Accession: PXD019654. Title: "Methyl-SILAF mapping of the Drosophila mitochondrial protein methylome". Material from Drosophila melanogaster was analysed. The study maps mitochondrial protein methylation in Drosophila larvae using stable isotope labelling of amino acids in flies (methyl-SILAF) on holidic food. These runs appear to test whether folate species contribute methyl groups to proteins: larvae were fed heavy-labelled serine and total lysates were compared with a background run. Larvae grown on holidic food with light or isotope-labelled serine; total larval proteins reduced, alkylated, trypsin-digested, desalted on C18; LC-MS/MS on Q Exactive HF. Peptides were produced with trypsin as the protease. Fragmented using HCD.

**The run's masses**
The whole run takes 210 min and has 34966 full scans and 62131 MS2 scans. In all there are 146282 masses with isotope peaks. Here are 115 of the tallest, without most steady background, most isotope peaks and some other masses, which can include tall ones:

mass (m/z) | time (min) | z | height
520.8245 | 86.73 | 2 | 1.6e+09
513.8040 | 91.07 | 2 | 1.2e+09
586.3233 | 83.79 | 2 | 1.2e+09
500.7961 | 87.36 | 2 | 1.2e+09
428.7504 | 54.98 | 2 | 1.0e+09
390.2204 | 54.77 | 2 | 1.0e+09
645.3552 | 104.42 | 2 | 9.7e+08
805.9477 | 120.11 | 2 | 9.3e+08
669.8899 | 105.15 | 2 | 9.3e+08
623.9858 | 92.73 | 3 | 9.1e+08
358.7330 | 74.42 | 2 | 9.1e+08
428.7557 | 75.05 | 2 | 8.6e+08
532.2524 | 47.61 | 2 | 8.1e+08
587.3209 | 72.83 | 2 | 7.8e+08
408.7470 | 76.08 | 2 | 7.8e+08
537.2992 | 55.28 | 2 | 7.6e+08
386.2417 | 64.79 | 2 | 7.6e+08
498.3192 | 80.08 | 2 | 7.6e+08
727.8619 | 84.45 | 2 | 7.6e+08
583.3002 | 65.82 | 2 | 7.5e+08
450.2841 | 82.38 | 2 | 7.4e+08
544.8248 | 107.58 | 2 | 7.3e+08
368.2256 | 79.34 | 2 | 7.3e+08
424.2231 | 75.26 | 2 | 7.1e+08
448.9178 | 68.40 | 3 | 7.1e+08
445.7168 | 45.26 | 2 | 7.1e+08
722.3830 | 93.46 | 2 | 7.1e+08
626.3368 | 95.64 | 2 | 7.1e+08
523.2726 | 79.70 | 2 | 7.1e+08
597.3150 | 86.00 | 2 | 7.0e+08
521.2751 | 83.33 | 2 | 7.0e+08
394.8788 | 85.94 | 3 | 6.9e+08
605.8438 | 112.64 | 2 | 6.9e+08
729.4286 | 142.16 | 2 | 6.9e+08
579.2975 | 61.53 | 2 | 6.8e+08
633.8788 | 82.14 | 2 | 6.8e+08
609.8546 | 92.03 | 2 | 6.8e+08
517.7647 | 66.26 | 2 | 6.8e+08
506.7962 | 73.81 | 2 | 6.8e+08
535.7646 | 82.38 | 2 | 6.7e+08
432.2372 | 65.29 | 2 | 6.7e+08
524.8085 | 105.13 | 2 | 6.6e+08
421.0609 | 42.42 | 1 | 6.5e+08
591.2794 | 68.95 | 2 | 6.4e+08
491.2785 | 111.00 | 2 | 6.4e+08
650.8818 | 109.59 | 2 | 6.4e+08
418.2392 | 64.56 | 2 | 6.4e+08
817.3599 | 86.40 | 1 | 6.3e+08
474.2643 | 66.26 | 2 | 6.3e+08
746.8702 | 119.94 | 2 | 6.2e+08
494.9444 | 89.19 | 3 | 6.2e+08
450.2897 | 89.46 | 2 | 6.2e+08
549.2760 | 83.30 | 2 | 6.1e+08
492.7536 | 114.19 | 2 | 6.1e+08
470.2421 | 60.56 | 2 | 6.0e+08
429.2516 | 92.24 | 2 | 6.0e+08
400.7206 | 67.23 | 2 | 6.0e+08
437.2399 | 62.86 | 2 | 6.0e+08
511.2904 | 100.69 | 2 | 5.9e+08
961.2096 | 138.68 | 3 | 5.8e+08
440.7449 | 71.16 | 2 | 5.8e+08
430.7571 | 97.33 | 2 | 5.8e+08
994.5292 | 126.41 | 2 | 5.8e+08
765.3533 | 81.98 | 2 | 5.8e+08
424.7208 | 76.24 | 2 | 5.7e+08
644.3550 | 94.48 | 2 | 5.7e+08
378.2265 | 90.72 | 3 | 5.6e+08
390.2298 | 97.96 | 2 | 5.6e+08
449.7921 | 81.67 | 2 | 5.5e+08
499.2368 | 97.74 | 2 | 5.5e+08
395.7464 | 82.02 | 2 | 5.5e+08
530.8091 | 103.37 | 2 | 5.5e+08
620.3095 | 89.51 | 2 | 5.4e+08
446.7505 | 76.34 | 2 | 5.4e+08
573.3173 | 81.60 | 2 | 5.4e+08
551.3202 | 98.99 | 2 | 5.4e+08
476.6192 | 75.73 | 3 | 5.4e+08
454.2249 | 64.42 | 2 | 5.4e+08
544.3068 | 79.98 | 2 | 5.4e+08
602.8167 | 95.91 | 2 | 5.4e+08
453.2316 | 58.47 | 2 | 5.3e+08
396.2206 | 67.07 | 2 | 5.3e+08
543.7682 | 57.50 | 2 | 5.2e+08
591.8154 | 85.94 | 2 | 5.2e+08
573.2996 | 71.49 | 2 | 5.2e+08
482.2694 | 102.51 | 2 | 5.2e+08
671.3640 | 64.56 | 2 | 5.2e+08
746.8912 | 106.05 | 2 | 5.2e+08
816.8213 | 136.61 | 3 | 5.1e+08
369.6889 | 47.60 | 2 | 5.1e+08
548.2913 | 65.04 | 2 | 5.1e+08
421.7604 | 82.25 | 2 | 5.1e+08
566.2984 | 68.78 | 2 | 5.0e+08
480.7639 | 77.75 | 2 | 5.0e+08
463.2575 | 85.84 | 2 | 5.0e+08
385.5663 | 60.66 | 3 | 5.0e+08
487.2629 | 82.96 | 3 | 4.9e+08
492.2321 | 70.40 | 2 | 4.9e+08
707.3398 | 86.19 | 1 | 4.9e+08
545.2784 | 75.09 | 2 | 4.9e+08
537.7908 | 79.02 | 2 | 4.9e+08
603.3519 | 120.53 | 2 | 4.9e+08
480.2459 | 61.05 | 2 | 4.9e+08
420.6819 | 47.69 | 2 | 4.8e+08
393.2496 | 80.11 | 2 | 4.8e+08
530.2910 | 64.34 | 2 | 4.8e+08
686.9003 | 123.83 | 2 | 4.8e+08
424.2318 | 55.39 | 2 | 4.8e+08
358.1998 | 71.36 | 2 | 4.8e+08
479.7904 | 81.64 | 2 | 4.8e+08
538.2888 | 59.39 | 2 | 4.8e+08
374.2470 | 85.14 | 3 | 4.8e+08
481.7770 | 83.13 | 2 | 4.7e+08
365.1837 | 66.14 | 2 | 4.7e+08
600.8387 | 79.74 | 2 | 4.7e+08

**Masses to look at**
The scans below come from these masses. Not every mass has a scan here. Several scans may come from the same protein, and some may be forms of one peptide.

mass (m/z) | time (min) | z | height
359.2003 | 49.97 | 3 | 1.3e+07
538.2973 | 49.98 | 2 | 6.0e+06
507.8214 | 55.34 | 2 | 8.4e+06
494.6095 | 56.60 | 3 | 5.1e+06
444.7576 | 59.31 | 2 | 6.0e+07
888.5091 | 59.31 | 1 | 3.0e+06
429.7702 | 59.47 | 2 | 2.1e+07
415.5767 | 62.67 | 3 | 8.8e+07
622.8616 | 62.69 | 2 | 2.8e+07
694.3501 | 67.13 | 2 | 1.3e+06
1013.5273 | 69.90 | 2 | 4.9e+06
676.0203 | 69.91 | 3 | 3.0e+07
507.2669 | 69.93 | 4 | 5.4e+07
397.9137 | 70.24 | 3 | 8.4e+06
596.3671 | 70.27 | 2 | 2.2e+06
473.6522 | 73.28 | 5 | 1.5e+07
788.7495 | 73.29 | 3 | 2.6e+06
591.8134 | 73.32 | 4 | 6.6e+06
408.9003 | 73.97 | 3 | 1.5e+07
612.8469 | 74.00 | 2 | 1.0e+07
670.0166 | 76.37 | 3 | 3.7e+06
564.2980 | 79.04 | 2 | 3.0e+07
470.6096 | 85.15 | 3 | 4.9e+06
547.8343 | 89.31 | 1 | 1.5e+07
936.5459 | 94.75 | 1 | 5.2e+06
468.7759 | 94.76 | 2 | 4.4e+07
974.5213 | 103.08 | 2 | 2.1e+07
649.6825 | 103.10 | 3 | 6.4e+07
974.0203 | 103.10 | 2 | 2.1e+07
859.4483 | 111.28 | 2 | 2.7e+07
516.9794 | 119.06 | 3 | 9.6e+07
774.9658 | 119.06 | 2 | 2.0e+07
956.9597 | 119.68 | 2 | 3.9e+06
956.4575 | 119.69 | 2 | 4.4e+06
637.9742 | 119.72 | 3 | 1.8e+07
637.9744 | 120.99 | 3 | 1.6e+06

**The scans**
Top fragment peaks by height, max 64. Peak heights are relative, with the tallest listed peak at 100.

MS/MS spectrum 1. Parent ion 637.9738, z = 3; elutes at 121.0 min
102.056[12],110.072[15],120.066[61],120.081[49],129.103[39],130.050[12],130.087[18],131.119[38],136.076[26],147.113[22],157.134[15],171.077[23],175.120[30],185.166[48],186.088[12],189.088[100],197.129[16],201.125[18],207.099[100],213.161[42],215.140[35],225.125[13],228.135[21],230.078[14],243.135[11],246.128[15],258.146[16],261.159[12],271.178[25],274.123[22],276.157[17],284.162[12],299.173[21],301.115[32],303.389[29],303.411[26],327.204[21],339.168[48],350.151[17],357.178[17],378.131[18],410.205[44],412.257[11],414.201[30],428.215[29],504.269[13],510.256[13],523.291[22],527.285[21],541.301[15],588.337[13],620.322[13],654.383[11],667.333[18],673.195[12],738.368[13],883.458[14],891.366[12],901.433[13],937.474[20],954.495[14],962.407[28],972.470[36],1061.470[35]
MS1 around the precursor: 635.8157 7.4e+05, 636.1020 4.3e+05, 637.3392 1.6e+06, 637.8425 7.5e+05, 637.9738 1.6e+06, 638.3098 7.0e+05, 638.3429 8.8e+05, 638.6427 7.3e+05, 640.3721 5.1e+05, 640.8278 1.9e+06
What each peak is: 147.11 y1+ +K; 276.16 y2+ +E; 504.27 y4+ +LD; 667.33 y5+ +Y; 738.37 y6+ +A; 901.43 y7+ +Y; 972.47 y8+ +A; 274.12 b2+ +LC[Carbamidomethyl]; 129.10 y1-H2O+; 130.09 y1-NH3+; 258.15 y2-H2O+; 246.13 a2+; 102.06 Imm-E; 110.07 Imm-H; 136.08 Imm-Y
Leading candidate: LC[Carbamidomethyl]VEGMHLAYAYLDEK
Probability: 99%

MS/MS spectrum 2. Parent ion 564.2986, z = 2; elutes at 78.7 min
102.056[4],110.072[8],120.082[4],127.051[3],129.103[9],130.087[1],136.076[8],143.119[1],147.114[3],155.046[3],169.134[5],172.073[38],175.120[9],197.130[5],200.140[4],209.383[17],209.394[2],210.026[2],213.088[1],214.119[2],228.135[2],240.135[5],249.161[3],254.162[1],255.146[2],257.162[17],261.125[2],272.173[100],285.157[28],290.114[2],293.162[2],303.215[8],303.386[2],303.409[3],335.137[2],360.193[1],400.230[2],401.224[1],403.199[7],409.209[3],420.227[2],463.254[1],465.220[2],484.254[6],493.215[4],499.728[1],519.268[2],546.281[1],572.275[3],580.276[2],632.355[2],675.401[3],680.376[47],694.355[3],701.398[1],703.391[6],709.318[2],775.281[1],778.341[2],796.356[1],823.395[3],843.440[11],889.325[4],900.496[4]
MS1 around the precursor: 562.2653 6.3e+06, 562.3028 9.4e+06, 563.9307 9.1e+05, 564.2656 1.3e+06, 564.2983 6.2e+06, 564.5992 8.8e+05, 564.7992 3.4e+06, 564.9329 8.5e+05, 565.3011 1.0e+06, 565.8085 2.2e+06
What each peak is: 175.12 y1+ +R; 272.17 y2+ +P; 484.25 y4+ +PD; 680.38 y6+ +PV; 843.44 y7+ +Y; 172.07 b2+ +GN; 285.16 b3+ +I; 254.16 y2-H2O+; 255.15 y2-NH3+; 155.05 b2-NH3+; 257.16 a3+; 169.13 int. PV-CO; 197.13 int. PV; 200.14 int. NI-CO; 213.09 int. PD; 228.14 int. NI; 261.13 int. YP; 360.19 int. YPV; 409.21 int. PVPD; 136.08 Imm-Y
Leading candidate: GNIYPVPDPR
Probability: 99%

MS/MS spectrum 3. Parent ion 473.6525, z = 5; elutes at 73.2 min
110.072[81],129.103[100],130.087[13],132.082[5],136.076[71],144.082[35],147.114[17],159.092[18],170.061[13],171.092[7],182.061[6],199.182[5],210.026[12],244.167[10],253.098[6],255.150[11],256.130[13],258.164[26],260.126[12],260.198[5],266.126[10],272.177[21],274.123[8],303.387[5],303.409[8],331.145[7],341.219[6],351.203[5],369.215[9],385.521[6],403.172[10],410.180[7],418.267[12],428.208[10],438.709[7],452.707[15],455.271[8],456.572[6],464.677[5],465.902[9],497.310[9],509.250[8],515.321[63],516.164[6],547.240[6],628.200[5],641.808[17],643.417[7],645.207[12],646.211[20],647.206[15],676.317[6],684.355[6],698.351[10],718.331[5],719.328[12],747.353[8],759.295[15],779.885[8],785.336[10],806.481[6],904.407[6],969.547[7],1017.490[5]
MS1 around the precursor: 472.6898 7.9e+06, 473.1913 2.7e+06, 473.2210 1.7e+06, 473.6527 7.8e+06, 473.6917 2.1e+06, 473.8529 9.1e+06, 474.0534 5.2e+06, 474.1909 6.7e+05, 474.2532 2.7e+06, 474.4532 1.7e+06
What each peak is: 147.11 y1+ +K; 260.20 y2+ +L; 418.27 y4+ +GT; 515.32 y5+ +P; 258.16 y5++; 643.42 y6+ +K; 806.48 y7+ +Y; 969.55 y8+ +Y; 266.13 b2+ +HQ; 410.18 b4+ +SG; 547.24 b5+ +H; 274.12 b5++; 331.15 b6++ +N; 403.17 b8++ +SG; 904.41 b9+ +V; 452.71 b9++; 1017.49 b10+ +I; 509.25 b10++; 385.52 b11+++ +H; 641.81 b13++ +AG; 428.21 b13+++; 698.35 b14++ +I; 465.90 b14+++; 779.89 b15++ +Y; 129.10 y1-H2O+; 130.09 y1-NH3+; 497.31 y5-H2O+; 256.13 int. PGT; 369.22 int. PGTL; 110.07 Imm-H; 136.08 Imm-Y
Leading candidate: HQSGHNSGVIHAGIYYKPGTLK
Probability: 99%

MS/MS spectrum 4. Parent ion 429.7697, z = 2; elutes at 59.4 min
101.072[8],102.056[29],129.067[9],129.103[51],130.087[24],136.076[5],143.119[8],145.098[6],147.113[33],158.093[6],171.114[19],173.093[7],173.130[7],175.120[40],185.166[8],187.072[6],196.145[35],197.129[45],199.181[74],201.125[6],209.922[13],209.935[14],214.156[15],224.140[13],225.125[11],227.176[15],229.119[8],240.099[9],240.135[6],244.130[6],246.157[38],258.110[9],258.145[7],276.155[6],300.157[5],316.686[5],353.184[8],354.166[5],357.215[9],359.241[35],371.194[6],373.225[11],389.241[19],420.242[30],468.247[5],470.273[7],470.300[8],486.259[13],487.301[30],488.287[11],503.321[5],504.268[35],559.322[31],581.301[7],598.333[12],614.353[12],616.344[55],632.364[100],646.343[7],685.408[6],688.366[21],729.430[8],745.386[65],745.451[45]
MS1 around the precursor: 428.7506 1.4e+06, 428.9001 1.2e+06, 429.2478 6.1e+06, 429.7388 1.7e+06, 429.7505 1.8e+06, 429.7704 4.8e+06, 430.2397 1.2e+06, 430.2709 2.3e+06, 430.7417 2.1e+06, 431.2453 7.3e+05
What each peak is: 147.11 y1+ +K; 276.16 y2+ +E; 389.24 y3+ +L; 504.27 y4+ +D; 632.36 y5+ +K; 316.69 y5++; 745.45 y6+ +L; 373.23 y6++; 227.18 b2+ +LL; 470.30 b4+ +KD; 129.10 y1-H2O+; 130.09 y1-NH3+; 258.15 y2-H2O+; 486.26 y4-H2O+; 614.35 y5-H2O+; 199.18 a2+; 357.22 int. LKD; 102.06 Imm-E
Leading candidate: LLKDLEK
Probability: 98%
Another precursor seems to contribute: LGEAEIAR/2 at m/z 429.74, with 171.11 b2+; 175.12 y1+; 246.16 y2+; 300.16 b3+; 359.24 y3+; 371.19 b4+; 488.29 y4+; 559.32 y5+; 688.37 y6+; 745.39 y7+

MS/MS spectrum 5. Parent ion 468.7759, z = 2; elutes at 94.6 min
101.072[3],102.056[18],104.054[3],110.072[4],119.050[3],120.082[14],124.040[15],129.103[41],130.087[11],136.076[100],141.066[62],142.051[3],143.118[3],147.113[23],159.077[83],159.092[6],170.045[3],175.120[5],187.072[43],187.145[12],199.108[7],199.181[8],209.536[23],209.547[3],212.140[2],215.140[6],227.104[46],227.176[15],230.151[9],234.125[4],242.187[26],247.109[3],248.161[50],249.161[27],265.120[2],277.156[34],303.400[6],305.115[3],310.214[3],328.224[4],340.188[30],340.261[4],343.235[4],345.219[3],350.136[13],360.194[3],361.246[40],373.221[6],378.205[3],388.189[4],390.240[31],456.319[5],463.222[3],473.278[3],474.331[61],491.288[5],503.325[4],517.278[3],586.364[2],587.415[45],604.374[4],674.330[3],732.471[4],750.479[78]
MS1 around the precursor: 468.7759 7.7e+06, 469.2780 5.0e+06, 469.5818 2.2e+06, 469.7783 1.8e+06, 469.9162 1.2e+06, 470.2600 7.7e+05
What each peak is: 147.11 y1+ +K; 248.16 y2+ +T; 361.25 y3+ +L; 474.33 y4+ +L; 587.42 y5+ +L; 750.48 y6+ +Y; 187.07 b2+ +GE; 350.14 b3+ +Y; 463.22 b4+ +L; 129.10 y1-H2O+; 130.09 y1-NH3+; 230.15 y2-H2O+; 343.24 y3-H2O+; 456.32 y4-H2O+; 732.47 y6-H2O+; 159.08 a2+; 187.15 int. LT-CO; 199.18 int. LL-CO; 215.14 int. LT; 227.18 int. LL; 249.16 int. YL-CO; 277.16 int. YL; 310.21 int. LLT-H2O; 328.22 int. LLT; 340.26 int. LLL; 390.24 int. YLL; 503.33 int. YLLL; 102.06 Imm-E; 136.08 Imm-Y
Leading candidate: GEYLLLTK
Probability: 99%

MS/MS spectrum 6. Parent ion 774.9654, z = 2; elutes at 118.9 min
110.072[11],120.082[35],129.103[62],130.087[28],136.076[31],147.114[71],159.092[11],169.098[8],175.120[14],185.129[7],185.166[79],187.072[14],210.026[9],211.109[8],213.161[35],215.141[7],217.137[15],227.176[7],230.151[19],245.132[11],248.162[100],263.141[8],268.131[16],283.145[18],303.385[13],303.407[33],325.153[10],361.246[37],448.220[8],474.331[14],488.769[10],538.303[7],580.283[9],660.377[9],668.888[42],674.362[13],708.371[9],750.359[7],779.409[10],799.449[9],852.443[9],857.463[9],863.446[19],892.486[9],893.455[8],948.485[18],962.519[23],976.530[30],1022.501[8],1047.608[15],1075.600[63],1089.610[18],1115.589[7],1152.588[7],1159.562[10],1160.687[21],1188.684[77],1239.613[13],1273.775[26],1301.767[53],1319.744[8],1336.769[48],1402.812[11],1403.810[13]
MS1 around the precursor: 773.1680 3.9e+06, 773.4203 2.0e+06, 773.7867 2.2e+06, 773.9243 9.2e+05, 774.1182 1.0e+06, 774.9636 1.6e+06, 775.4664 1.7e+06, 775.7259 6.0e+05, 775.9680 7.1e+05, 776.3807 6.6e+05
Relative to scan 5, the neutral mass is about 612.38 Da heavier. Shared peaks include that scan's y1+, y2+, y3+ and y4+. Moved by the same mass: scan 5's b2+ to 799.45 (b7+ here), b3+ to 962.52 (b8+ here), b4+ to 1075.60 (b9+ here).
What each peak is: 147.11 y1+ +K; 248.16 y2+ +T; 361.25 y3+ +L; 474.33 y4+ +L; 1336.77 y11+; 668.89 y11++; 213.16 b2+ +IV; 799.45 b7+; 962.52 b8+ +Y; 1075.60 b9+ +L; 538.30 b9++; 1188.68 b10+ +L; 1301.77 b11+ +L; 1402.81 b12+ +T; 129.10 y1-H2O+; 130.09 y1-NH3+; 230.15 y2-H2O+; 1319.74 y11-NH3+; 660.38 y11-NH3++; 185.17 a2+; 1047.61 a9+; 1160.69 a10+; 1273.78 a11+; 187.07 int. GE; 215.14 int. LT; 227.18 int. LL; 750.36 int. PFRGEY; 120.08 Imm-F; 136.08 Imm-Y; 1403.81 b12+ iso1
Leading candidate: IVPFRGEYLLLTK
Probability: 99%

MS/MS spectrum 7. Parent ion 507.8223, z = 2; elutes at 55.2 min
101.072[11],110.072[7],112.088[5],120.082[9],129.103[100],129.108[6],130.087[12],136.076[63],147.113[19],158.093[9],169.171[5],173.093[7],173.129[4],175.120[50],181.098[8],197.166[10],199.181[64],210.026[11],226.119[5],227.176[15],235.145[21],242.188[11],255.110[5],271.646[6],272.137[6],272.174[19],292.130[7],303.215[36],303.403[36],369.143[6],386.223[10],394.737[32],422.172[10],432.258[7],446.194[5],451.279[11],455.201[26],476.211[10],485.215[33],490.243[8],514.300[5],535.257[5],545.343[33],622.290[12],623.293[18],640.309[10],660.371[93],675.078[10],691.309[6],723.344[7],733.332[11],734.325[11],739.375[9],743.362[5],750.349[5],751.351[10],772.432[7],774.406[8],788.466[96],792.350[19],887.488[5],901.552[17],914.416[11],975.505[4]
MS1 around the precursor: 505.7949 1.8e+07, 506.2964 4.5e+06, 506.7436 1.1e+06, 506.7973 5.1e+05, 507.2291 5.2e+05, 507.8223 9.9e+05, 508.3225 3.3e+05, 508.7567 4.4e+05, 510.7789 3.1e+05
Relative to scan 4, this peptide measures about 156.11 Da heavier. The peaks in common include scan 4's b2+. Moved by the same mass: that scan's y1+ to 303.22 (y2+ here), y2+ to 432.26 (y3+ here), y3+ to 545.34 (y4+ here), y4+ to 660.37 (y5+ here), y5+ to 788.47 (y6+ here).
What each peak is: 175.12 y1+ +R; 303.22 y2+ +K; 432.26 y3+ +E; 545.34 y4+ +L; 660.37 y5+ +D; 788.47 y6+ +K; 394.74 y6++; 901.55 y7+ +L; 451.28 y7++; 227.18 b2+ +LL; 158.09 y1-NH3+; 386.22 y6-NH3++; 199.18 a2+; 242.19 int. LK; 112.09 Imm-R-NH3
Leading candidate: LLKDLEKR
Probability: 99%
Another precursor seems to contribute: VYQSLC[Carbamidomethyl]DK/2 at m/z 506.75, with 147.11 y1+; 422.17 y3+; 535.26 y4+; 622.29 y5+; 750.35 y6+; 751.35 b6+

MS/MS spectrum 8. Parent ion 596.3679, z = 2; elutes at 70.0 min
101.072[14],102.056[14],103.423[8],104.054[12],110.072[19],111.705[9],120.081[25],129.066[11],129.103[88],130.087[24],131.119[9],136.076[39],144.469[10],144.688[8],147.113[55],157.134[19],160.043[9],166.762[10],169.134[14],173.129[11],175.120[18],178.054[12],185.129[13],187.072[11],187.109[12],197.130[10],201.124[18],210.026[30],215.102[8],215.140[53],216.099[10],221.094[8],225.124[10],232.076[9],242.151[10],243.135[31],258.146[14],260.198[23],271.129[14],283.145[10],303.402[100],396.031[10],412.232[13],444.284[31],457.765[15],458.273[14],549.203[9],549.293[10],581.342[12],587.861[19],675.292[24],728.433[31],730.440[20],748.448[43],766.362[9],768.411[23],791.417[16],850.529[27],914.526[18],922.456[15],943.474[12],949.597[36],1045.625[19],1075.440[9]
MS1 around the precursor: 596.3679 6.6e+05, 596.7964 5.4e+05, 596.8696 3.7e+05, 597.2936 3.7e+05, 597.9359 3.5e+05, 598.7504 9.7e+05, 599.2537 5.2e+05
What each peak is: 147.11 y1+ +K; 260.20 y2+ +L; 444.28 y4+ +PS; 581.34 y5+ +H; 850.53 y7+ +LR; 949.60 y8+ +V; 243.14 b2+ +EI; 748.45 b6+; 1045.63 b9+ +PSL; 129.10 y1-H2O+; 130.09 y1-NH3+; 225.12 b2-H2O+; 730.44 b6-H2O+; 914.53 b8-H2O+; 457.77 b8-H2O++; 102.06 a1+; 215.14 a2+; 110.07 Imm-H
Leading candidate: EIVLRHPSLK
Probability: 99%

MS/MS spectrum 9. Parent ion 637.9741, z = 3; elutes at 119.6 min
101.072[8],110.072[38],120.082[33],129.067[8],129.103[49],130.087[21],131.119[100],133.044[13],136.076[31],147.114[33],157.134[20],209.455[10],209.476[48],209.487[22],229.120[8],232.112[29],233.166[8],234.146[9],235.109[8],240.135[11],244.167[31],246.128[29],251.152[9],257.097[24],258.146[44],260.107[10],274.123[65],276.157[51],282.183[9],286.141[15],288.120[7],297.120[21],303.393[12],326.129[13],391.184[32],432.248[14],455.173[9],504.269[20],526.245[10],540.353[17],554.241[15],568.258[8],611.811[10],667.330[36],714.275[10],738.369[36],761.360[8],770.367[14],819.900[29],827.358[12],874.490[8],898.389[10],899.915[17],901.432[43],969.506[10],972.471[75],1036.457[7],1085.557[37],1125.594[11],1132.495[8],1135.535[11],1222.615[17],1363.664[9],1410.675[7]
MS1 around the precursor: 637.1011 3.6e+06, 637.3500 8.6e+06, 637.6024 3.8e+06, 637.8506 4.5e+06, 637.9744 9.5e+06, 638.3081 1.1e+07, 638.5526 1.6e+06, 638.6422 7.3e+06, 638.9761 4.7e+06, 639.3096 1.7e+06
The same precursor as scan 1. The peaks in common include scan 1's b2+, y1+, y2+, y4+, y5+, y6+, y7+ and y8+.
What each peak is: 147.11 y1+ +K; 276.16 y2+ +E; 391.18 y3+ +D; 504.27 y4+ +L; 667.33 y5+ +Y; 738.37 y6+ +A; 901.43 y7+ +Y; 972.47 y8+ +A; 1085.56 y9+ +L; 1222.62 y10+ +H; 611.81 y10++; 1410.68 y12+ +GM; 770.37 y13++ +E; 819.90 y14++ +V; 899.92 y15++ +C[Carbamidomethyl]; 274.12 b2+ +LC[Carbamidomethyl]; 827.36 b7+; 129.10 y1-H2O+; 130.09 y1-NH3+; 258.15 y2-H2O+; 246.13 a2+; 229.12 int. VE; 232.11 int. C[Carbamidomethyl]V-CO; 235.11 int. AY; 251.15 int. HL; 260.11 int. C[Carbamidomethyl]V; 286.14 int. VEG; 326.13 int. GMH; 455.17 int. EGMH; 110.07 Imm-H; 133.04 Imm-C(cam); 136.08 Imm-Y
Leading candidate: LC[Carbamidomethyl]VEGMHLAYAYLDEK
Probability: 99%

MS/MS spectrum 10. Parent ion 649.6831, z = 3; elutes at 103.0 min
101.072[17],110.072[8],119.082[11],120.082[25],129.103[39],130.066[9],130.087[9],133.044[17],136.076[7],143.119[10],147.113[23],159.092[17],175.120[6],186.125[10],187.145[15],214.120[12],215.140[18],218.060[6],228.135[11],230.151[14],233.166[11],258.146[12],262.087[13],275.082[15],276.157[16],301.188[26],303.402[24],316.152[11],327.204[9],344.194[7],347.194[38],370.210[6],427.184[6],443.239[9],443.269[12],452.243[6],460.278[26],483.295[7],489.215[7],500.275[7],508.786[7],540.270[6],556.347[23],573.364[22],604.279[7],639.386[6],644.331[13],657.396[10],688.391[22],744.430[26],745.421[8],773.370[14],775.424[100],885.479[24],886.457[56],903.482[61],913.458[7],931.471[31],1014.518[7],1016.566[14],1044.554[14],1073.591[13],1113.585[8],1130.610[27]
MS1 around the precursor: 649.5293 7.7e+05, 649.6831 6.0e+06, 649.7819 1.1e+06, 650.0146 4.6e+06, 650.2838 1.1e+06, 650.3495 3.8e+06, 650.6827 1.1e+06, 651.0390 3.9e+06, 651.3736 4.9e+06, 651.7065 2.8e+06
What each peak is: 147.11 y1+ +K; 276.16 y2+ +E; 347.19 y3+ +A; 460.28 y4+ +L; 573.36 y5+ +L; 688.39 y6+ +D; 775.42 y7+ +S; 903.48 y8+ +Q; 452.24 y8++; 1016.57 y9+ +L; 508.79 y9++; 1073.59 y10+ +G; 1130.61 y11+ +G; 230.15 b2+ +TK; 344.19 b3+ +N; 556.35 b5+ +VL; 657.40 b6+ +T; 931.47 b9+ +C[Carbamidomethyl]GG; 1044.55 b10+ +L; 129.10 y1-H2O+; 130.09 y1-NH3+; 258.15 y2-H2O+; 885.48 y8-H2O+; 886.46 y8-NH3+; 443.24 y8-H2O++; 500.28 y9-NH3++; 1113.59 y11-NH3+; 639.39 b6-H2O+; 913.46 b9-H2O+; 186.13 int. NV-CO; 187.15 int. LT-CO; 214.12 int. NV; 215.14 int. LT; 218.06 int. C[Carbamidomethyl]G; 228.14 int. GGL; 262.09 int. TC[Carbamidomethyl]; 275.08 int. C[Carbamidomethyl]GG; 316.15 int. SDL; 327.20 int. NVL; 101.07 Imm-Q; 133.04 Imm-C(cam)
Leading candidate: TKNVLTC[Carbamidomethyl]GGLQSDLLAEK
Probability: 99%

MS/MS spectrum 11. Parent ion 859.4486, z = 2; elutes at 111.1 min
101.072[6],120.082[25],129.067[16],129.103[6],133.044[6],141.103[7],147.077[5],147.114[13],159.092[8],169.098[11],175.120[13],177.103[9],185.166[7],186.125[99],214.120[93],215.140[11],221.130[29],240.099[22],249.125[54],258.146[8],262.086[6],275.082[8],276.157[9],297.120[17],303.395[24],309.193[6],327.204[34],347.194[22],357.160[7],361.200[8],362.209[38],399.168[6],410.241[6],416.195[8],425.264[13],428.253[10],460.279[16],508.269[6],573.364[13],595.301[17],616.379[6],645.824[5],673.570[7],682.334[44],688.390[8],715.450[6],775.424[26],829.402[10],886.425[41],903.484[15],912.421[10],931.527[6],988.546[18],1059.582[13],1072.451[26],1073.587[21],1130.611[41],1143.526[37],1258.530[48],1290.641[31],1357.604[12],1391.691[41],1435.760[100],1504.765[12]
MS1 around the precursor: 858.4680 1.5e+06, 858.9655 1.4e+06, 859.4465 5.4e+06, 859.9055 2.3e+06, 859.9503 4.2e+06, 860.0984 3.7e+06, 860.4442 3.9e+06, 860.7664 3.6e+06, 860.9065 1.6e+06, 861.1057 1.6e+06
Against scan 10, this peptide measures about 229.14 Da lighter. Shared peaks include that scan's y3+, y4+, y5+, y6+, y7+, y8+, y10+ and y11+. Moved by the same mass: that scan's b5+ to 327.20 (b3+ here), b6+ to 428.25 (b4+ here).
What each peak is: 147.11 y1+ +K; 276.16 y2+ +E; 347.19 y3+ +A; 460.28 y4+ +L; 573.36 y5+ +L; 688.39 y6+ +D; 775.42 y7+ +S; 903.48 y8+ +Q; 1073.59 y10+ +GL; 1130.61 y11+ +G; 1290.64 y12+ +C[Carbamidomethyl]; 645.82 y12++; 1391.69 y13+ +T; 1504.77 y14+ +L; 214.12 b2+ +NV; 327.20 b3+ +L; 428.25 b4+ +T; 129.10 y1-H2O+; 258.15 y2-H2O+; 309.19 b3-H2O+; 410.24 b4-H2O+; 186.13 a2+; 215.14 int. LT; 262.09 int. TC[Carbamidomethyl]; 275.08 int. C[Carbamidomethyl]GG; 101.07 Imm-Q; 133.04 Imm-C(cam)
Leading candidate: NVLTC[Carbamidomethyl]GGLQSDLLAEK
Probability: 99%

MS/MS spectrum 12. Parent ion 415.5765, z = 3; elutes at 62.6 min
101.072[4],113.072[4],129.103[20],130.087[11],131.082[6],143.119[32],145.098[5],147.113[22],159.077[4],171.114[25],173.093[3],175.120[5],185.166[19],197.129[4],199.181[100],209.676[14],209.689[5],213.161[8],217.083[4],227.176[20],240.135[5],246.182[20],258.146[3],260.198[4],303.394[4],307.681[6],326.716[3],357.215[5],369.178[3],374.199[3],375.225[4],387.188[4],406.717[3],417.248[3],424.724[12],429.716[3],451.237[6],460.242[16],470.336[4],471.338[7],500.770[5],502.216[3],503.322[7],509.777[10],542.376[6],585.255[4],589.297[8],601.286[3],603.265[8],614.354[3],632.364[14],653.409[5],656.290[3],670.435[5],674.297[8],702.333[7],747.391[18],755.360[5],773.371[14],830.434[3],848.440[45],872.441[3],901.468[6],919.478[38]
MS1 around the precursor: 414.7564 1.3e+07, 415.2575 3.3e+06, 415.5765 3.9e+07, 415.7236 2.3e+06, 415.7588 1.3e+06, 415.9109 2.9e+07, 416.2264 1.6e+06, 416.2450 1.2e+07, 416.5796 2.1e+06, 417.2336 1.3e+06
What each peak is: 147.11 y1+ +K; 246.18 y2+ +V; 375.23 y3+ +E; 503.32 y4+ +K; 632.36 y5+ +E; 747.39 y6+ +D; 374.20 y6++; 848.44 y7+ +T; 424.72 y7++; 919.48 y8+ +A; 460.24 y8++; 509.78 y9++ +V; 227.18 b2+ +LI; 129.10 y1-H2O+; 130.09 y1-NH3+; 357.22 y3-H2O+; 614.35 y5-H2O+; 307.68 y5-H2O++; 830.43 y7-H2O+; 901.47 y8-H2O+; 451.24 y8-H2O++; 500.77 y9-H2O++; 199.18 a2+; 143.12 int. VA-CO; 145.10 int. AT-CO; 171.11 int. VA; 173.09 int. AT; 185.17 int. IV-CO; 213.16 int. IV; 217.08 int. TD; 240.14 int. EK-H2O; 258.15 int. EK; 369.18 int. EKE-H2O; 387.19 int. EKE; 502.22 int. DEKE
Leading candidate: LIVATDEKEVK
Probability: 99%

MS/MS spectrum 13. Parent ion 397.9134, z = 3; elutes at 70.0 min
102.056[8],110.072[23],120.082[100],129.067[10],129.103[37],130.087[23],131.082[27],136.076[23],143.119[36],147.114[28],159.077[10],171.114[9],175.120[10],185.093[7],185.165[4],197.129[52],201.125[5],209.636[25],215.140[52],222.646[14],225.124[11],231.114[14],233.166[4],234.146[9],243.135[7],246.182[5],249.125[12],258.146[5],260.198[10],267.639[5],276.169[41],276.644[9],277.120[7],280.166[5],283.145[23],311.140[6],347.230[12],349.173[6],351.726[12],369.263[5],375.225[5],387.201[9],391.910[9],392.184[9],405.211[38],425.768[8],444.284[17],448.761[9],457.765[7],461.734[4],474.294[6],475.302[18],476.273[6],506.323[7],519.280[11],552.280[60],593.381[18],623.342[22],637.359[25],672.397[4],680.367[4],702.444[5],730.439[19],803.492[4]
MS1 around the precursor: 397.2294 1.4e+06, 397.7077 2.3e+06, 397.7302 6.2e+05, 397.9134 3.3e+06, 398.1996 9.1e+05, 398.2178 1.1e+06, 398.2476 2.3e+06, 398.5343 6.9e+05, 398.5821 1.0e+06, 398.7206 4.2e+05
The same neutral mass as scan 8, at another charge and at about the same time. The peaks in common include that scan's b2+, y1+, y2+ and y4+.
What each peak is: 147.11 y1+ +K; 260.20 y2+ +L; 347.23 y3+ +S; 444.28 y4+ +P; 222.65 y4++; 425.77 y7++ +LRH; 475.30 y8++ +V; 243.14 b2+ +EI; 129.10 y1-H2O+; 130.09 y1-NH3+; 225.12 b2-H2O+; 593.38 b5-H2O+; 730.44 b6-H2O+; 457.77 b8-H2O++; 102.06 a1+; 215.14 a2+; 391.91 parent-H2O+++; 369.26 int. VLR; 506.32 int. VLRH; 110.07 Imm-H
Leading candidate: EIVLRHPSLK
Probability: 99%

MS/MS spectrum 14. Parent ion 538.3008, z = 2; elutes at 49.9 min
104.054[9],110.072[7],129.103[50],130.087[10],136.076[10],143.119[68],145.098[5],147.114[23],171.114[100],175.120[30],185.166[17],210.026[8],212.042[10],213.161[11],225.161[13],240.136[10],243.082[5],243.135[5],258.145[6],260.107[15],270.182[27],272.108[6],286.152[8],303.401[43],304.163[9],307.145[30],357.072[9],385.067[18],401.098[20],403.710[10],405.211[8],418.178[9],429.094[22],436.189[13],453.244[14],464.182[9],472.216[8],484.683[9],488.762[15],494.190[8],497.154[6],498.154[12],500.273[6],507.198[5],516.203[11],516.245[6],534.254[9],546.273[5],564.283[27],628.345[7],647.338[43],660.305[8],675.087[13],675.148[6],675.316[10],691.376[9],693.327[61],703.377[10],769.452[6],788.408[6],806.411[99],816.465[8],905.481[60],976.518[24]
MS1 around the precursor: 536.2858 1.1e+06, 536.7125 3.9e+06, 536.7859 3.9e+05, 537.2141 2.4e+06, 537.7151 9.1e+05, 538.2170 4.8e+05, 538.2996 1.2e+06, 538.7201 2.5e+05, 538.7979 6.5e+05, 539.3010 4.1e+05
What each peak is: 147.11 y1+ +K; 307.15 y2+ +C[Carbamidomethyl]; 436.19 y3+ +E; 564.28 y4+ +K; 693.33 y5+ +E; 806.41 y6+ +L; 403.71 y6++; 905.48 y7+ +V; 453.24 y7++; 976.52 y8+ +A; 488.76 y8++; 171.11 b2+ +VA; 270.18 b3+ +V; 769.45 b7+; 129.10 y1-H2O+; 130.09 y1-NH3+; 418.18 y3-H2O+; 546.27 y4-H2O+; 675.32 y5-H2O+; 788.41 y6-H2O+; 143.12 a2+; 185.17 int. VL-CO; 213.16 int. VL; 240.14 int. EK-H2O; 243.14 int. LE; 258.15 int. EK; 500.27 int. LEKE
Leading candidate: VAVLEKEC[Carbamidomethyl]K
Probability: 90%

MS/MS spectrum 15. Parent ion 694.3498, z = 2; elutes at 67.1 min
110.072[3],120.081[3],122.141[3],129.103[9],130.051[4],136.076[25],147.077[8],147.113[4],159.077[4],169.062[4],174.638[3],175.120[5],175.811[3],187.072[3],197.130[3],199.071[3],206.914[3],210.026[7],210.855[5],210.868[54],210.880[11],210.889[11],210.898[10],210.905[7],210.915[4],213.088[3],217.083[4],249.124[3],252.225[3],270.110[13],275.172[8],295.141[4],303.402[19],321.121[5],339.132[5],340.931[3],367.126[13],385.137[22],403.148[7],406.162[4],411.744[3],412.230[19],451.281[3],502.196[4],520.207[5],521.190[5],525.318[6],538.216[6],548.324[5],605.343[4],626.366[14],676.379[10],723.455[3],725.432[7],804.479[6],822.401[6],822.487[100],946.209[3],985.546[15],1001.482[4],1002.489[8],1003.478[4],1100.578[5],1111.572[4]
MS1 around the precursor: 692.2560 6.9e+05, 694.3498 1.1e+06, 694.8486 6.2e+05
What each peak is: 147.11 y1+ +K; 275.17 y3+ +GA; 412.23 y4+ +H; 525.32 y5+ +I; 626.37 y6+ +T; 725.43 y7+ +V; 822.49 y8+ +P; 411.74 y8++; 985.55 y9+ +Y; 1100.58 y10+ +D; 187.07 b2+ +EG; 403.15 b4+ +TD; 129.10 y1-H2O+; 804.48 y8-H2O+; 169.06 b2-H2O+; 270.11 b3-H2O+; 385.14 b4-H2O+; 159.08 a2+; 197.13 int. PV; 199.07 int. TD-H2O; 217.08 int. TD; 548.32 int. PVTIH; 605.34 int. PVTIHG; 110.07 Imm-H; 136.08 Imm-Y
Leading candidate: EGTDYPVTIHGAK
Probability: 99%

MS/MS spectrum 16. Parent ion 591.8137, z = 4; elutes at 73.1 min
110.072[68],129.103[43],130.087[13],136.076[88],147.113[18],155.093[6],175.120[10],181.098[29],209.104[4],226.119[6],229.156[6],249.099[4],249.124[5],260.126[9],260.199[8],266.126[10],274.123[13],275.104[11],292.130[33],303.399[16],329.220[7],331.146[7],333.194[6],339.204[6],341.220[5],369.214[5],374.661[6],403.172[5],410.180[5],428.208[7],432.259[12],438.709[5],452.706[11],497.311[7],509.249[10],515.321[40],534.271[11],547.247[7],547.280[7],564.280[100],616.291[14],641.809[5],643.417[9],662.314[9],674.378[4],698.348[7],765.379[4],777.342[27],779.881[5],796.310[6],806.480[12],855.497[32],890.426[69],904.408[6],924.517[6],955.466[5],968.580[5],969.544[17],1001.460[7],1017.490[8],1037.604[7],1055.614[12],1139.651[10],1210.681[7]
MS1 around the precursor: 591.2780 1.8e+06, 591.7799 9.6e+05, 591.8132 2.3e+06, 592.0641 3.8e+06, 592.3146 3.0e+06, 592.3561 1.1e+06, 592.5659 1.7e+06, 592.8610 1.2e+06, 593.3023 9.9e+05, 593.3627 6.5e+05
Same neutral mass as scan 3, in a different charge state and at about the same time. Shared peaks include scan 3's b14++, b15++, y1+, y2+, y5+, y6+, y7+ and y8+.
What each peak is: 147.11 y1+ +K; 260.20 y2+ +L; 515.32 y5+ +PGT; 643.42 y6+ +K; 806.48 y7+ +Y; 969.54 y8+ +Y; 1139.65 y10+ +GI; 1210.68 y11+ +A; 674.38 y12++ +H; 266.13 b2+ +HQ; 410.18 b4+ +SG; 274.12 b5++ +H; 331.15 b6++ +N; 374.66 b7++ +S; 403.17 b8++ +G; 904.41 b9+ +V; 452.71 b9++; 1017.49 b10+ +I; 509.25 b10++; 641.81 b13++ +HAG; 428.21 b13+++; 698.35 b14++ +I; 779.88 b15++ +Y; 129.10 y1-H2O+; 130.09 y1-NH3+; 497.31 y5-H2O+; 249.10 b2-NH3+; 209.10 int. HA; 369.21 int. PGTL; 110.07 Imm-H; 136.08 Imm-Y
Leading candidate: HQSGHNSGVIHAGIYYKPGTLK
Probability: 99%
Another precursor seems to contribute: YQLDDDASVR/2 at m/z 591.28, with 175.12 y1+; 292.13 b2+; 432.26 y4+; 662.31 y6+; 777.34 y7+; 890.43 y8+

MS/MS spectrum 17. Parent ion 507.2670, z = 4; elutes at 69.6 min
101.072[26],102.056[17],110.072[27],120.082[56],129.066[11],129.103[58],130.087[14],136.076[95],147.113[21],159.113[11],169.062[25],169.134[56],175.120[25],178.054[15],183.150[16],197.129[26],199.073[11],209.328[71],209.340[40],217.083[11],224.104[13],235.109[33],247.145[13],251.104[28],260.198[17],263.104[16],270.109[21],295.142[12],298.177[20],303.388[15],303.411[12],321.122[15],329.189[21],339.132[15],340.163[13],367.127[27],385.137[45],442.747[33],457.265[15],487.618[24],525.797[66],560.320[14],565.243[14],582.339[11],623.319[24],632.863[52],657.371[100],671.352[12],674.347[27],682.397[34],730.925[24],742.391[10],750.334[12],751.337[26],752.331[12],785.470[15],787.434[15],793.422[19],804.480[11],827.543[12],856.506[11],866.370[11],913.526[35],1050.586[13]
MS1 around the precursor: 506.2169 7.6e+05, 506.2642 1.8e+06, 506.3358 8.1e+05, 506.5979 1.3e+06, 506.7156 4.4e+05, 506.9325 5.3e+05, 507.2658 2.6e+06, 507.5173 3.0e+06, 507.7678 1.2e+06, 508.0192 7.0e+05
Relative to scan 15, this peptide measures about 638.35 Da heavier. Moved by the same mass, divided by the ion's charge: that scan's y1+ to 785.47 (y7+ here), y3+ to 913.53 (y9+ here), y4+ to 1050.59 (y10+ here), y8++ to 730.93 (y14++ here).
What each peak is: 175.12 y1+ +R; 560.32 y5+; 657.37 y6+ +P; 329.19 y6++; 785.47 y7+ +K; 856.51 y8+ +A; 913.53 y9+ +G; 457.27 y9++; 1050.59 y10+ +H; 525.80 y10++; 582.34 y11++ +I; 632.86 y12++ +T; 682.40 y13++ +V; 730.93 y14++ +P; 487.62 y14+++; 169.06 b2-H2O+; 270.11 b3-H2O+; 385.14 b4-H2O+; 102.06 a1+; 129.07 int. GA; 169.13 int. PV-CO; 197.13 int. PV; 199.07 int. TD-H2O; 217.08 int. TD; 298.18 int. PVT; 101.07 Imm-Q; 110.07 Imm-H; 136.08 Imm-Y
Leading candidate: EGTDYPVTIHGAKPGQTVR
Probability: 99%

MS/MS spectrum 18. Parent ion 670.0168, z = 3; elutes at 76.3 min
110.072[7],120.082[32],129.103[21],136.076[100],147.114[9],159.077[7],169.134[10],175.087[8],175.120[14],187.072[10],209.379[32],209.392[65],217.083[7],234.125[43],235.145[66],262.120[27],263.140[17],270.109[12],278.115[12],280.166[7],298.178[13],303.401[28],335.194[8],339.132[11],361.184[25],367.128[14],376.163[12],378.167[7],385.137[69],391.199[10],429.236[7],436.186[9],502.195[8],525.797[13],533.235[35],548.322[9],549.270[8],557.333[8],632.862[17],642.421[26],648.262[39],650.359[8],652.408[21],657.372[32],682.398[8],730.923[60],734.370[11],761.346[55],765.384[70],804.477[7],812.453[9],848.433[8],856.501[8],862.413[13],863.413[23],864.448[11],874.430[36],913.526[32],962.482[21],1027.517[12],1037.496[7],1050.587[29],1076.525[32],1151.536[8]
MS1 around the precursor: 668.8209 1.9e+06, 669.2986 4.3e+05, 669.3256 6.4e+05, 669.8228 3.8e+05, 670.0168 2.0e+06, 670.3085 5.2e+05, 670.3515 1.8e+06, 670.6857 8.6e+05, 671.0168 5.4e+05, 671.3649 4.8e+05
Against scan 17, the neutral mass is about 18.01 Da lighter. Recurring here: that scan's y6+, y8+, y9+, y10+, y10++, y12++, y13++ and y14++.
What each peak is: 175.12 y1+ +R; 657.37 y6+; 856.50 y8+ +AK; 913.53 y9+ +G; 1050.59 y10+ +H; 525.80 y10++; 632.86 y12++ +TI; 682.40 y13++ +V; 730.92 y14++ +P; 812.45 y15++ +Y; 187.07 b2+ +EG; 385.14 b4+ +TD[Dehydrated]; 270.11 b3-H2O+; 367.13 b4-H2O+; 159.08 a2+; 280.17 int. PVT-H2O; 298.18 int. PVT; 548.32 int. PVTIH; 110.07 Imm-H; 136.08 Imm-Y
Leading candidate: EGTD[Dehydrated]YPVTIHGAKPGQTVR
Probability: 65%
Close rivals: EGT[Dehydrated]DYPVTIHGAKPGQTVR (20%)

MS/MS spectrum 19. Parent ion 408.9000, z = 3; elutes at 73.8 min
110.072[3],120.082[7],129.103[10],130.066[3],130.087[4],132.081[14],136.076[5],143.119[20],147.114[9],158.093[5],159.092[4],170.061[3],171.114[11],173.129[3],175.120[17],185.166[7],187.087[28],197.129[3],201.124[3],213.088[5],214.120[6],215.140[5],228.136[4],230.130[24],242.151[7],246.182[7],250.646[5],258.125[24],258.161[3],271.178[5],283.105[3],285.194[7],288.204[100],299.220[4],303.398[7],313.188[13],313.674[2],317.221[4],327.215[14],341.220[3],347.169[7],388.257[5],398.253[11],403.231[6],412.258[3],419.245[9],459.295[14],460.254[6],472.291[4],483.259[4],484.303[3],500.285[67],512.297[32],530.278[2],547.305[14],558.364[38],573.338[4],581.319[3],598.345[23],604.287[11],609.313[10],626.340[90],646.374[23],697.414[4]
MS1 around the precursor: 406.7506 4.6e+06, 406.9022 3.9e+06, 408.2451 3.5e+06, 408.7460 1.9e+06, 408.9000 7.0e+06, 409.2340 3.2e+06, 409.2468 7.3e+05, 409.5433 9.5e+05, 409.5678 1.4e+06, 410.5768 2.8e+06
What each peak is: 175.12 y1+ +R; 288.20 y2+ +L; 403.23 y3+ +D; 500.29 y4+ +P; 250.65 y4++; 327.22 b3+ +RGI; 398.25 b4+ +A; 512.30 b5+ +N; 626.34 b6+ +N; 313.67 b6++; 158.09 y1-NH3+; 271.18 y2-NH3+; 483.26 y4-NH3+; 609.31 b6-NH3+; 299.22 a3+; 484.30 a5+; 598.35 a6+; 143.12 int. GI-CO; 171.11 int. GI; 197.13 int. VP; 213.09 int. PD; 214.12 int. NV; 242.15 int. GIA
Leading candidate: RGIANNVPDLR
Probability: 99%

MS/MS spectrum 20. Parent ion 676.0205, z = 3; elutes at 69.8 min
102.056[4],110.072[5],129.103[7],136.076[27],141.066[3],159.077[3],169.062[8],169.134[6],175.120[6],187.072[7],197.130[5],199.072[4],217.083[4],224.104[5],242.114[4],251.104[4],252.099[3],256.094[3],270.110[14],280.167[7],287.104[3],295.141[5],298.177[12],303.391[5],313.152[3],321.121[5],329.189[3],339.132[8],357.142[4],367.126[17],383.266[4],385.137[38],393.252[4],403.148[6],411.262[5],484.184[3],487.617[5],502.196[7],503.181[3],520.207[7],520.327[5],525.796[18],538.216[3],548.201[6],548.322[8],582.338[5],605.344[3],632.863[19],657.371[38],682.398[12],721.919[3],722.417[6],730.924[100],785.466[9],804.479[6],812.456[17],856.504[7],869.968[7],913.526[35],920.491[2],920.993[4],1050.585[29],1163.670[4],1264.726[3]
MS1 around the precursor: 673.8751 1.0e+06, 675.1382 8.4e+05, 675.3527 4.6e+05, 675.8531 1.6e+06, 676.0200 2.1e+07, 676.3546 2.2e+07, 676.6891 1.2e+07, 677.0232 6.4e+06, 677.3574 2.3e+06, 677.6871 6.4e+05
The same neutral mass as scan 17, in a different charge state and at about the same time. Recurring here: scan 17's y8+, y9+, y10+, y10++, y11++, y12++, y13++ and y14++.
What each peak is: 175.12 y1+ +R; 657.37 y6+; 329.19 y6++; 785.47 y7+ +K; 856.50 y8+ +A; 913.53 y9+ +G; 1050.59 y10+ +H; 525.80 y10++; 1163.67 y11+ +I; 582.34 y11++; 1264.73 y12+ +T; 632.86 y12++; 682.40 y13++ +V; 730.92 y14++ +P; 812.46 y15++ +Y; 869.97 y16++ +D; 920.49 y17++ +T; 187.07 b2+ +EG; 403.15 b4+ +TD; 721.92 y14-H2O++; 722.42 y14-NH3++; 169.06 b2-H2O+; 270.11 b3-H2O+; 385.14 b4-H2O+; 548.20 b5-H2O+; 102.06 a1+; 159.08 a2+; 169.13 int. PV-CO; 197.13 int. PV; 199.07 int. TD-H2O; 217.08 int. TD; 280.17 int. PVT-H2O; 298.18 int. PVT; 411.26 int. PVTI; 548.32 int. PVTIH; 605.34 int. PVTIHG; 110.07 Imm-H; 136.08 Imm-Y; 920.99 y17++ iso1
Leading candidate: EGTDYPVTIHGAKPGQTVR
Probability: 99%

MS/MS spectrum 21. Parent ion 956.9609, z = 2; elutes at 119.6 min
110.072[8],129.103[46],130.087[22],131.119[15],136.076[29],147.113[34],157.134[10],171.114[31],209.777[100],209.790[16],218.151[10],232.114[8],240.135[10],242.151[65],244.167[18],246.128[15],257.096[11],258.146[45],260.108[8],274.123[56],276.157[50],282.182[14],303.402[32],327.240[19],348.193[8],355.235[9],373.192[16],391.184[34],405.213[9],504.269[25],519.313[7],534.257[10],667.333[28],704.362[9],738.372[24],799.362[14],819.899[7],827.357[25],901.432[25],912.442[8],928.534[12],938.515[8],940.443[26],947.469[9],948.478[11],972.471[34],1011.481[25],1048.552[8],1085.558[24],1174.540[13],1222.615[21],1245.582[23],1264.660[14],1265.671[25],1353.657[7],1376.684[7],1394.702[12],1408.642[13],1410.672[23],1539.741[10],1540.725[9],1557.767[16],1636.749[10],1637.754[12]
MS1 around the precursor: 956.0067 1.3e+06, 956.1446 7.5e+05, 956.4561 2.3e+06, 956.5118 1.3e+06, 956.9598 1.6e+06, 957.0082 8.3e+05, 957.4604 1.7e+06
What each peak is: 147.11 y1+ +K; 276.16 y2+ +E; 391.18 y3+ +D; 504.27 y4+ +L; 667.33 y5+ +Y; 738.37 y6+ +A; 901.43 y7+ +Y; 972.47 y8+ +A; 1085.56 y9+ +L; 1222.62 y10+ +H; 1353.66 y11+ +M; 1410.67 y12+ +G; 819.90 y14++ +VE; 274.12 b2+ +LC[Carbamidomethyl]; 373.19 b3+ +V; 827.36 b7+; 940.44 b8+ +L; 1011.48 b9+ +A; 1174.54 b10+ +Y; 1245.58 b11+ +A; 1408.64 b12+ +Y; 1636.75 b14+ +LD; 129.10 y1-H2O+; 130.09 y1-NH3+; 258.15 y2-H2O+; 246.13 a2+; 799.36 a7+; 912.44 a8+; 232.11 int. C[Carbamidomethyl]V-CO; 260.11 int. C[Carbamidomethyl]V; 348.19 int. LAY; 110.07 Imm-H; 136.08 Imm-Y; 1637.75 b14+ iso1
Leading candidate: LC[Carbamidomethyl]VEGMHLAYAYLDEK via the M+1 peak
Probability: 99%

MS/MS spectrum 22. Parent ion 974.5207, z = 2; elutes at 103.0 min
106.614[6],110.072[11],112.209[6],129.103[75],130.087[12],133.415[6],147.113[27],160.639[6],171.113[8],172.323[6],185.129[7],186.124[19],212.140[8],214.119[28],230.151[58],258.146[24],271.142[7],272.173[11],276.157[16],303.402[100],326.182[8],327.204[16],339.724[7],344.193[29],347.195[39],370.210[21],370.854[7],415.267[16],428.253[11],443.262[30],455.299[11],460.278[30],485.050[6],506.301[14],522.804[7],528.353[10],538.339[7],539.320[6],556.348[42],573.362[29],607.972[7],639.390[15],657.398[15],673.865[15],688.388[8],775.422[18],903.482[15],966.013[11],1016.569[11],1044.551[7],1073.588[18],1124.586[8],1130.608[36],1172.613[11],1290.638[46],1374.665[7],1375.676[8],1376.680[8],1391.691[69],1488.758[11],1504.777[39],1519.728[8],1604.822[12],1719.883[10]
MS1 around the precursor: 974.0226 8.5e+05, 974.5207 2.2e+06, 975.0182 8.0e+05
What each peak is: 147.11 y1+ +K; 276.16 y2+ +E; 347.20 y3+ +A; 460.28 y4+ +L; 573.36 y5+ +L; 688.39 y6+ +D; 775.42 y7+ +S; 903.48 y8+ +Q; 1016.57 y9+ +L; 1073.59 y10+ +G; 1130.61 y11+ +G; 1290.64 y12+ +C[Carbamidomethyl]; 1391.69 y13+ +T; 1504.78 y14+ +L; 230.15 b2+ +TK; 344.19 b3+ +N; 443.26 b4+ +V; 556.35 b5+ +L; 657.40 b6+ +T; 1044.55 b10+; 1172.61 b11+ +Q; 1374.67 b13+ +SD; 129.10 y1-H2O+; 130.09 y1-NH3+; 258.15 y2-H2O+; 212.14 b2-H2O+; 326.18 b3-H2O+; 538.34 b5-H2O+; 539.32 b5-NH3+; 639.39 b6-H2O+; 415.27 a4+; 528.35 a5+; 171.11 int. GL; 185.13 int. LA; 186.12 int. NV-CO; 214.12 int. NV; 327.20 int. NVL; 428.25 int. NVLT; 455.30 int. KNVL; 1375.68 b13+ iso1; 1376.68 b13+ iso2
Leading candidate: TKNVLTC[Carbamidomethyl]GGLQSDLLAEK via the M+1 peak
Probability: 99%

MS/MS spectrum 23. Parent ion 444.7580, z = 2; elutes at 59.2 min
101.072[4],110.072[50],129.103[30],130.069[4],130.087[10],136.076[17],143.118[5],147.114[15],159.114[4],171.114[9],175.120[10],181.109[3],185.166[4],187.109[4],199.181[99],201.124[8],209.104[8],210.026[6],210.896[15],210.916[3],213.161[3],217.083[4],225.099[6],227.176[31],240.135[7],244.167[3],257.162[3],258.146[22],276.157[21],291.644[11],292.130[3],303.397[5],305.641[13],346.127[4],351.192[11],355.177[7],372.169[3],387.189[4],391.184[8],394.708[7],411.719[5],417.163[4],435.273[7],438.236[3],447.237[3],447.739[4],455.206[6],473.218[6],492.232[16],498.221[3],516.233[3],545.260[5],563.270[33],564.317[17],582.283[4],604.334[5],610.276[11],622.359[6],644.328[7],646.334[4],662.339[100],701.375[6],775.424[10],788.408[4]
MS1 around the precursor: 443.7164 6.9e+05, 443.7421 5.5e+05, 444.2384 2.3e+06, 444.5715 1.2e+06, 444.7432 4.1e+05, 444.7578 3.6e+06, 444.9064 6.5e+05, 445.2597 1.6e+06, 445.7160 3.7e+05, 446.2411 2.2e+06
Compared with scan 12, the neutral mass is about 356.21 Da lighter. The peaks in common include that scan's b2+ and y1+. Shifted by that mass: scan 12's y5+ to 276.16 (y2+ here), y6+ to 391.18 (y3+ here), y7+ to 492.23 (y4+ here), y8+ to 563.27 (y5+ here).
What each peak is: 147.11 y1+ +K; 276.16 y2+ +E; 391.18 y3+ +D; 492.23 y4+ +T; 563.27 y5+ +A; 662.34 y6+ +V; 775.42 y7+ +I; 227.18 b2+ +LI; 129.10 y1-H2O+; 130.09 y1-NH3+; 258.15 y2-H2O+; 545.26 y5-H2O+; 644.33 y6-H2O+; 199.18 a2+; 143.12 int. VA-CO; 171.11 int. VA; 185.17 int. IV-CO; 213.16 int. IV; 217.08 int. TD; 346.13 int. TDE; 387.19 int. VATD; 417.16 int. ATDE
Leading candidate: LIVATDEK
Probability: 99%

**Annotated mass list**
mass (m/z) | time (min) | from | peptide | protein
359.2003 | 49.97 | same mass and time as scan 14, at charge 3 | VAVLEKEC[Carbamidomethyl]K | L2HGDH
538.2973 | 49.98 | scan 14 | VAVLEKEC[Carbamidomethyl]K | L2HGDH
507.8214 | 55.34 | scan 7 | LLKDLEKR | L2HGDH
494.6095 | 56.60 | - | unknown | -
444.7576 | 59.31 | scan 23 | LIVATDEK | L2HGDH
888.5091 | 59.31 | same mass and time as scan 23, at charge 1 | LIVATDEK | L2HGDH
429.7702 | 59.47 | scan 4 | LLKDLEK | L2HGDH
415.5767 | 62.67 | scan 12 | LIVATDEKEVK | L2HGDH
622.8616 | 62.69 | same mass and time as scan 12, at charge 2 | LIVATDEKEVK | L2HGDH
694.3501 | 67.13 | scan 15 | EGTDYPVTIHGAK | L2HGDH
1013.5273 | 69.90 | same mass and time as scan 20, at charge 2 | EGTDYPVTIHGAKPGQTVR | L2HGDH
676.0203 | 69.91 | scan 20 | EGTDYPVTIHGAKPGQTVR | L2HGDH
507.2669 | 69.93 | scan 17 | EGTDYPVTIHGAKPGQTVR | L2HGDH
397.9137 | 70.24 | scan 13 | EIVLRHPSLK | L2HGDH
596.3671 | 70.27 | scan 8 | EIVLRHPSLK | L2HGDH
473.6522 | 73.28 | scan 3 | HQSGHNSGVIHAGIYYKPGTLK | L2HGDH
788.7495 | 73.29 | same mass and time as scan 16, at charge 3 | HQSGHNSGVIHAGIYYKPGTLK | L2HGDH
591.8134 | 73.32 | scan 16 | HQSGHNSGVIHAGIYYKPGTLK | L2HGDH
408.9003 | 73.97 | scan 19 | RGIANNVPDLR | L2HGDH
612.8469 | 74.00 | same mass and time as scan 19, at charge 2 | RGIANNVPDLR | L2HGDH
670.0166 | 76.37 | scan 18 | EGTD[Dehydrated]YPVTIHGAKPGQTVR (site uncertain) | L2HGDH
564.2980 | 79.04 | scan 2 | GNIYPVPDPR | L2HGDH
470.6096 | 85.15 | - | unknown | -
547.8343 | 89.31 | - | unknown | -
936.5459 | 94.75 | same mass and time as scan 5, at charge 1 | GEYLLLTK | L2HGDH
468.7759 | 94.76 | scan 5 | GEYLLLTK | L2HGDH
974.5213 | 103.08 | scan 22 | TKNVLTC[Carbamidomethyl]GGLQSDLLAEK via the M+1 peak | L2HGDH
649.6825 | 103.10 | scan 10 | TKNVLTC[Carbamidomethyl]GGLQSDLLAEK | L2HGDH
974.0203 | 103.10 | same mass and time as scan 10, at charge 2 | TKNVLTC[Carbamidomethyl]GGLQSDLLAEK | L2HGDH
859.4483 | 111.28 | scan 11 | NVLTC[Carbamidomethyl]GGLQSDLLAEK | L2HGDH
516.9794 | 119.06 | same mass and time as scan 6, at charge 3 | IVPFRGEYLLLTK | L2HGDH
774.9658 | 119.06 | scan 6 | IVPFRGEYLLLTK | L2HGDH
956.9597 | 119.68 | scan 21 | LC[Carbamidomethyl]VEGMHLAYAYLDEK via the M+1 peak | L2HGDH
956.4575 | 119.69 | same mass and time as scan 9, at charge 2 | LC[Carbamidomethyl]VEGMHLAYAYLDEK | L2HGDH
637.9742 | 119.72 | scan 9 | LC[Carbamidomethyl]VEGMHLAYAYLDEK | L2HGDH
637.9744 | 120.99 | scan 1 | LC[Carbamidomethyl]VEGMHLAYAYLDEK | L2HGDH

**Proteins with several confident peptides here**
- Scans 1, 2, 3, 4, 5, 6, 7, 8, 9, 10, 11, 12, 13, 14, 15, 16, 17, 18, 19, 20, 21, 22 and 23: 16 peptides of L-2-hydroxyglutarate dehydrogenase, mitochondrial (L2HGDH, Q9VJ28). These scans cover residues 60-78, 82-103, 106-121, 131-159, 221-257, 266-278 and 286-295 of its 455 residues.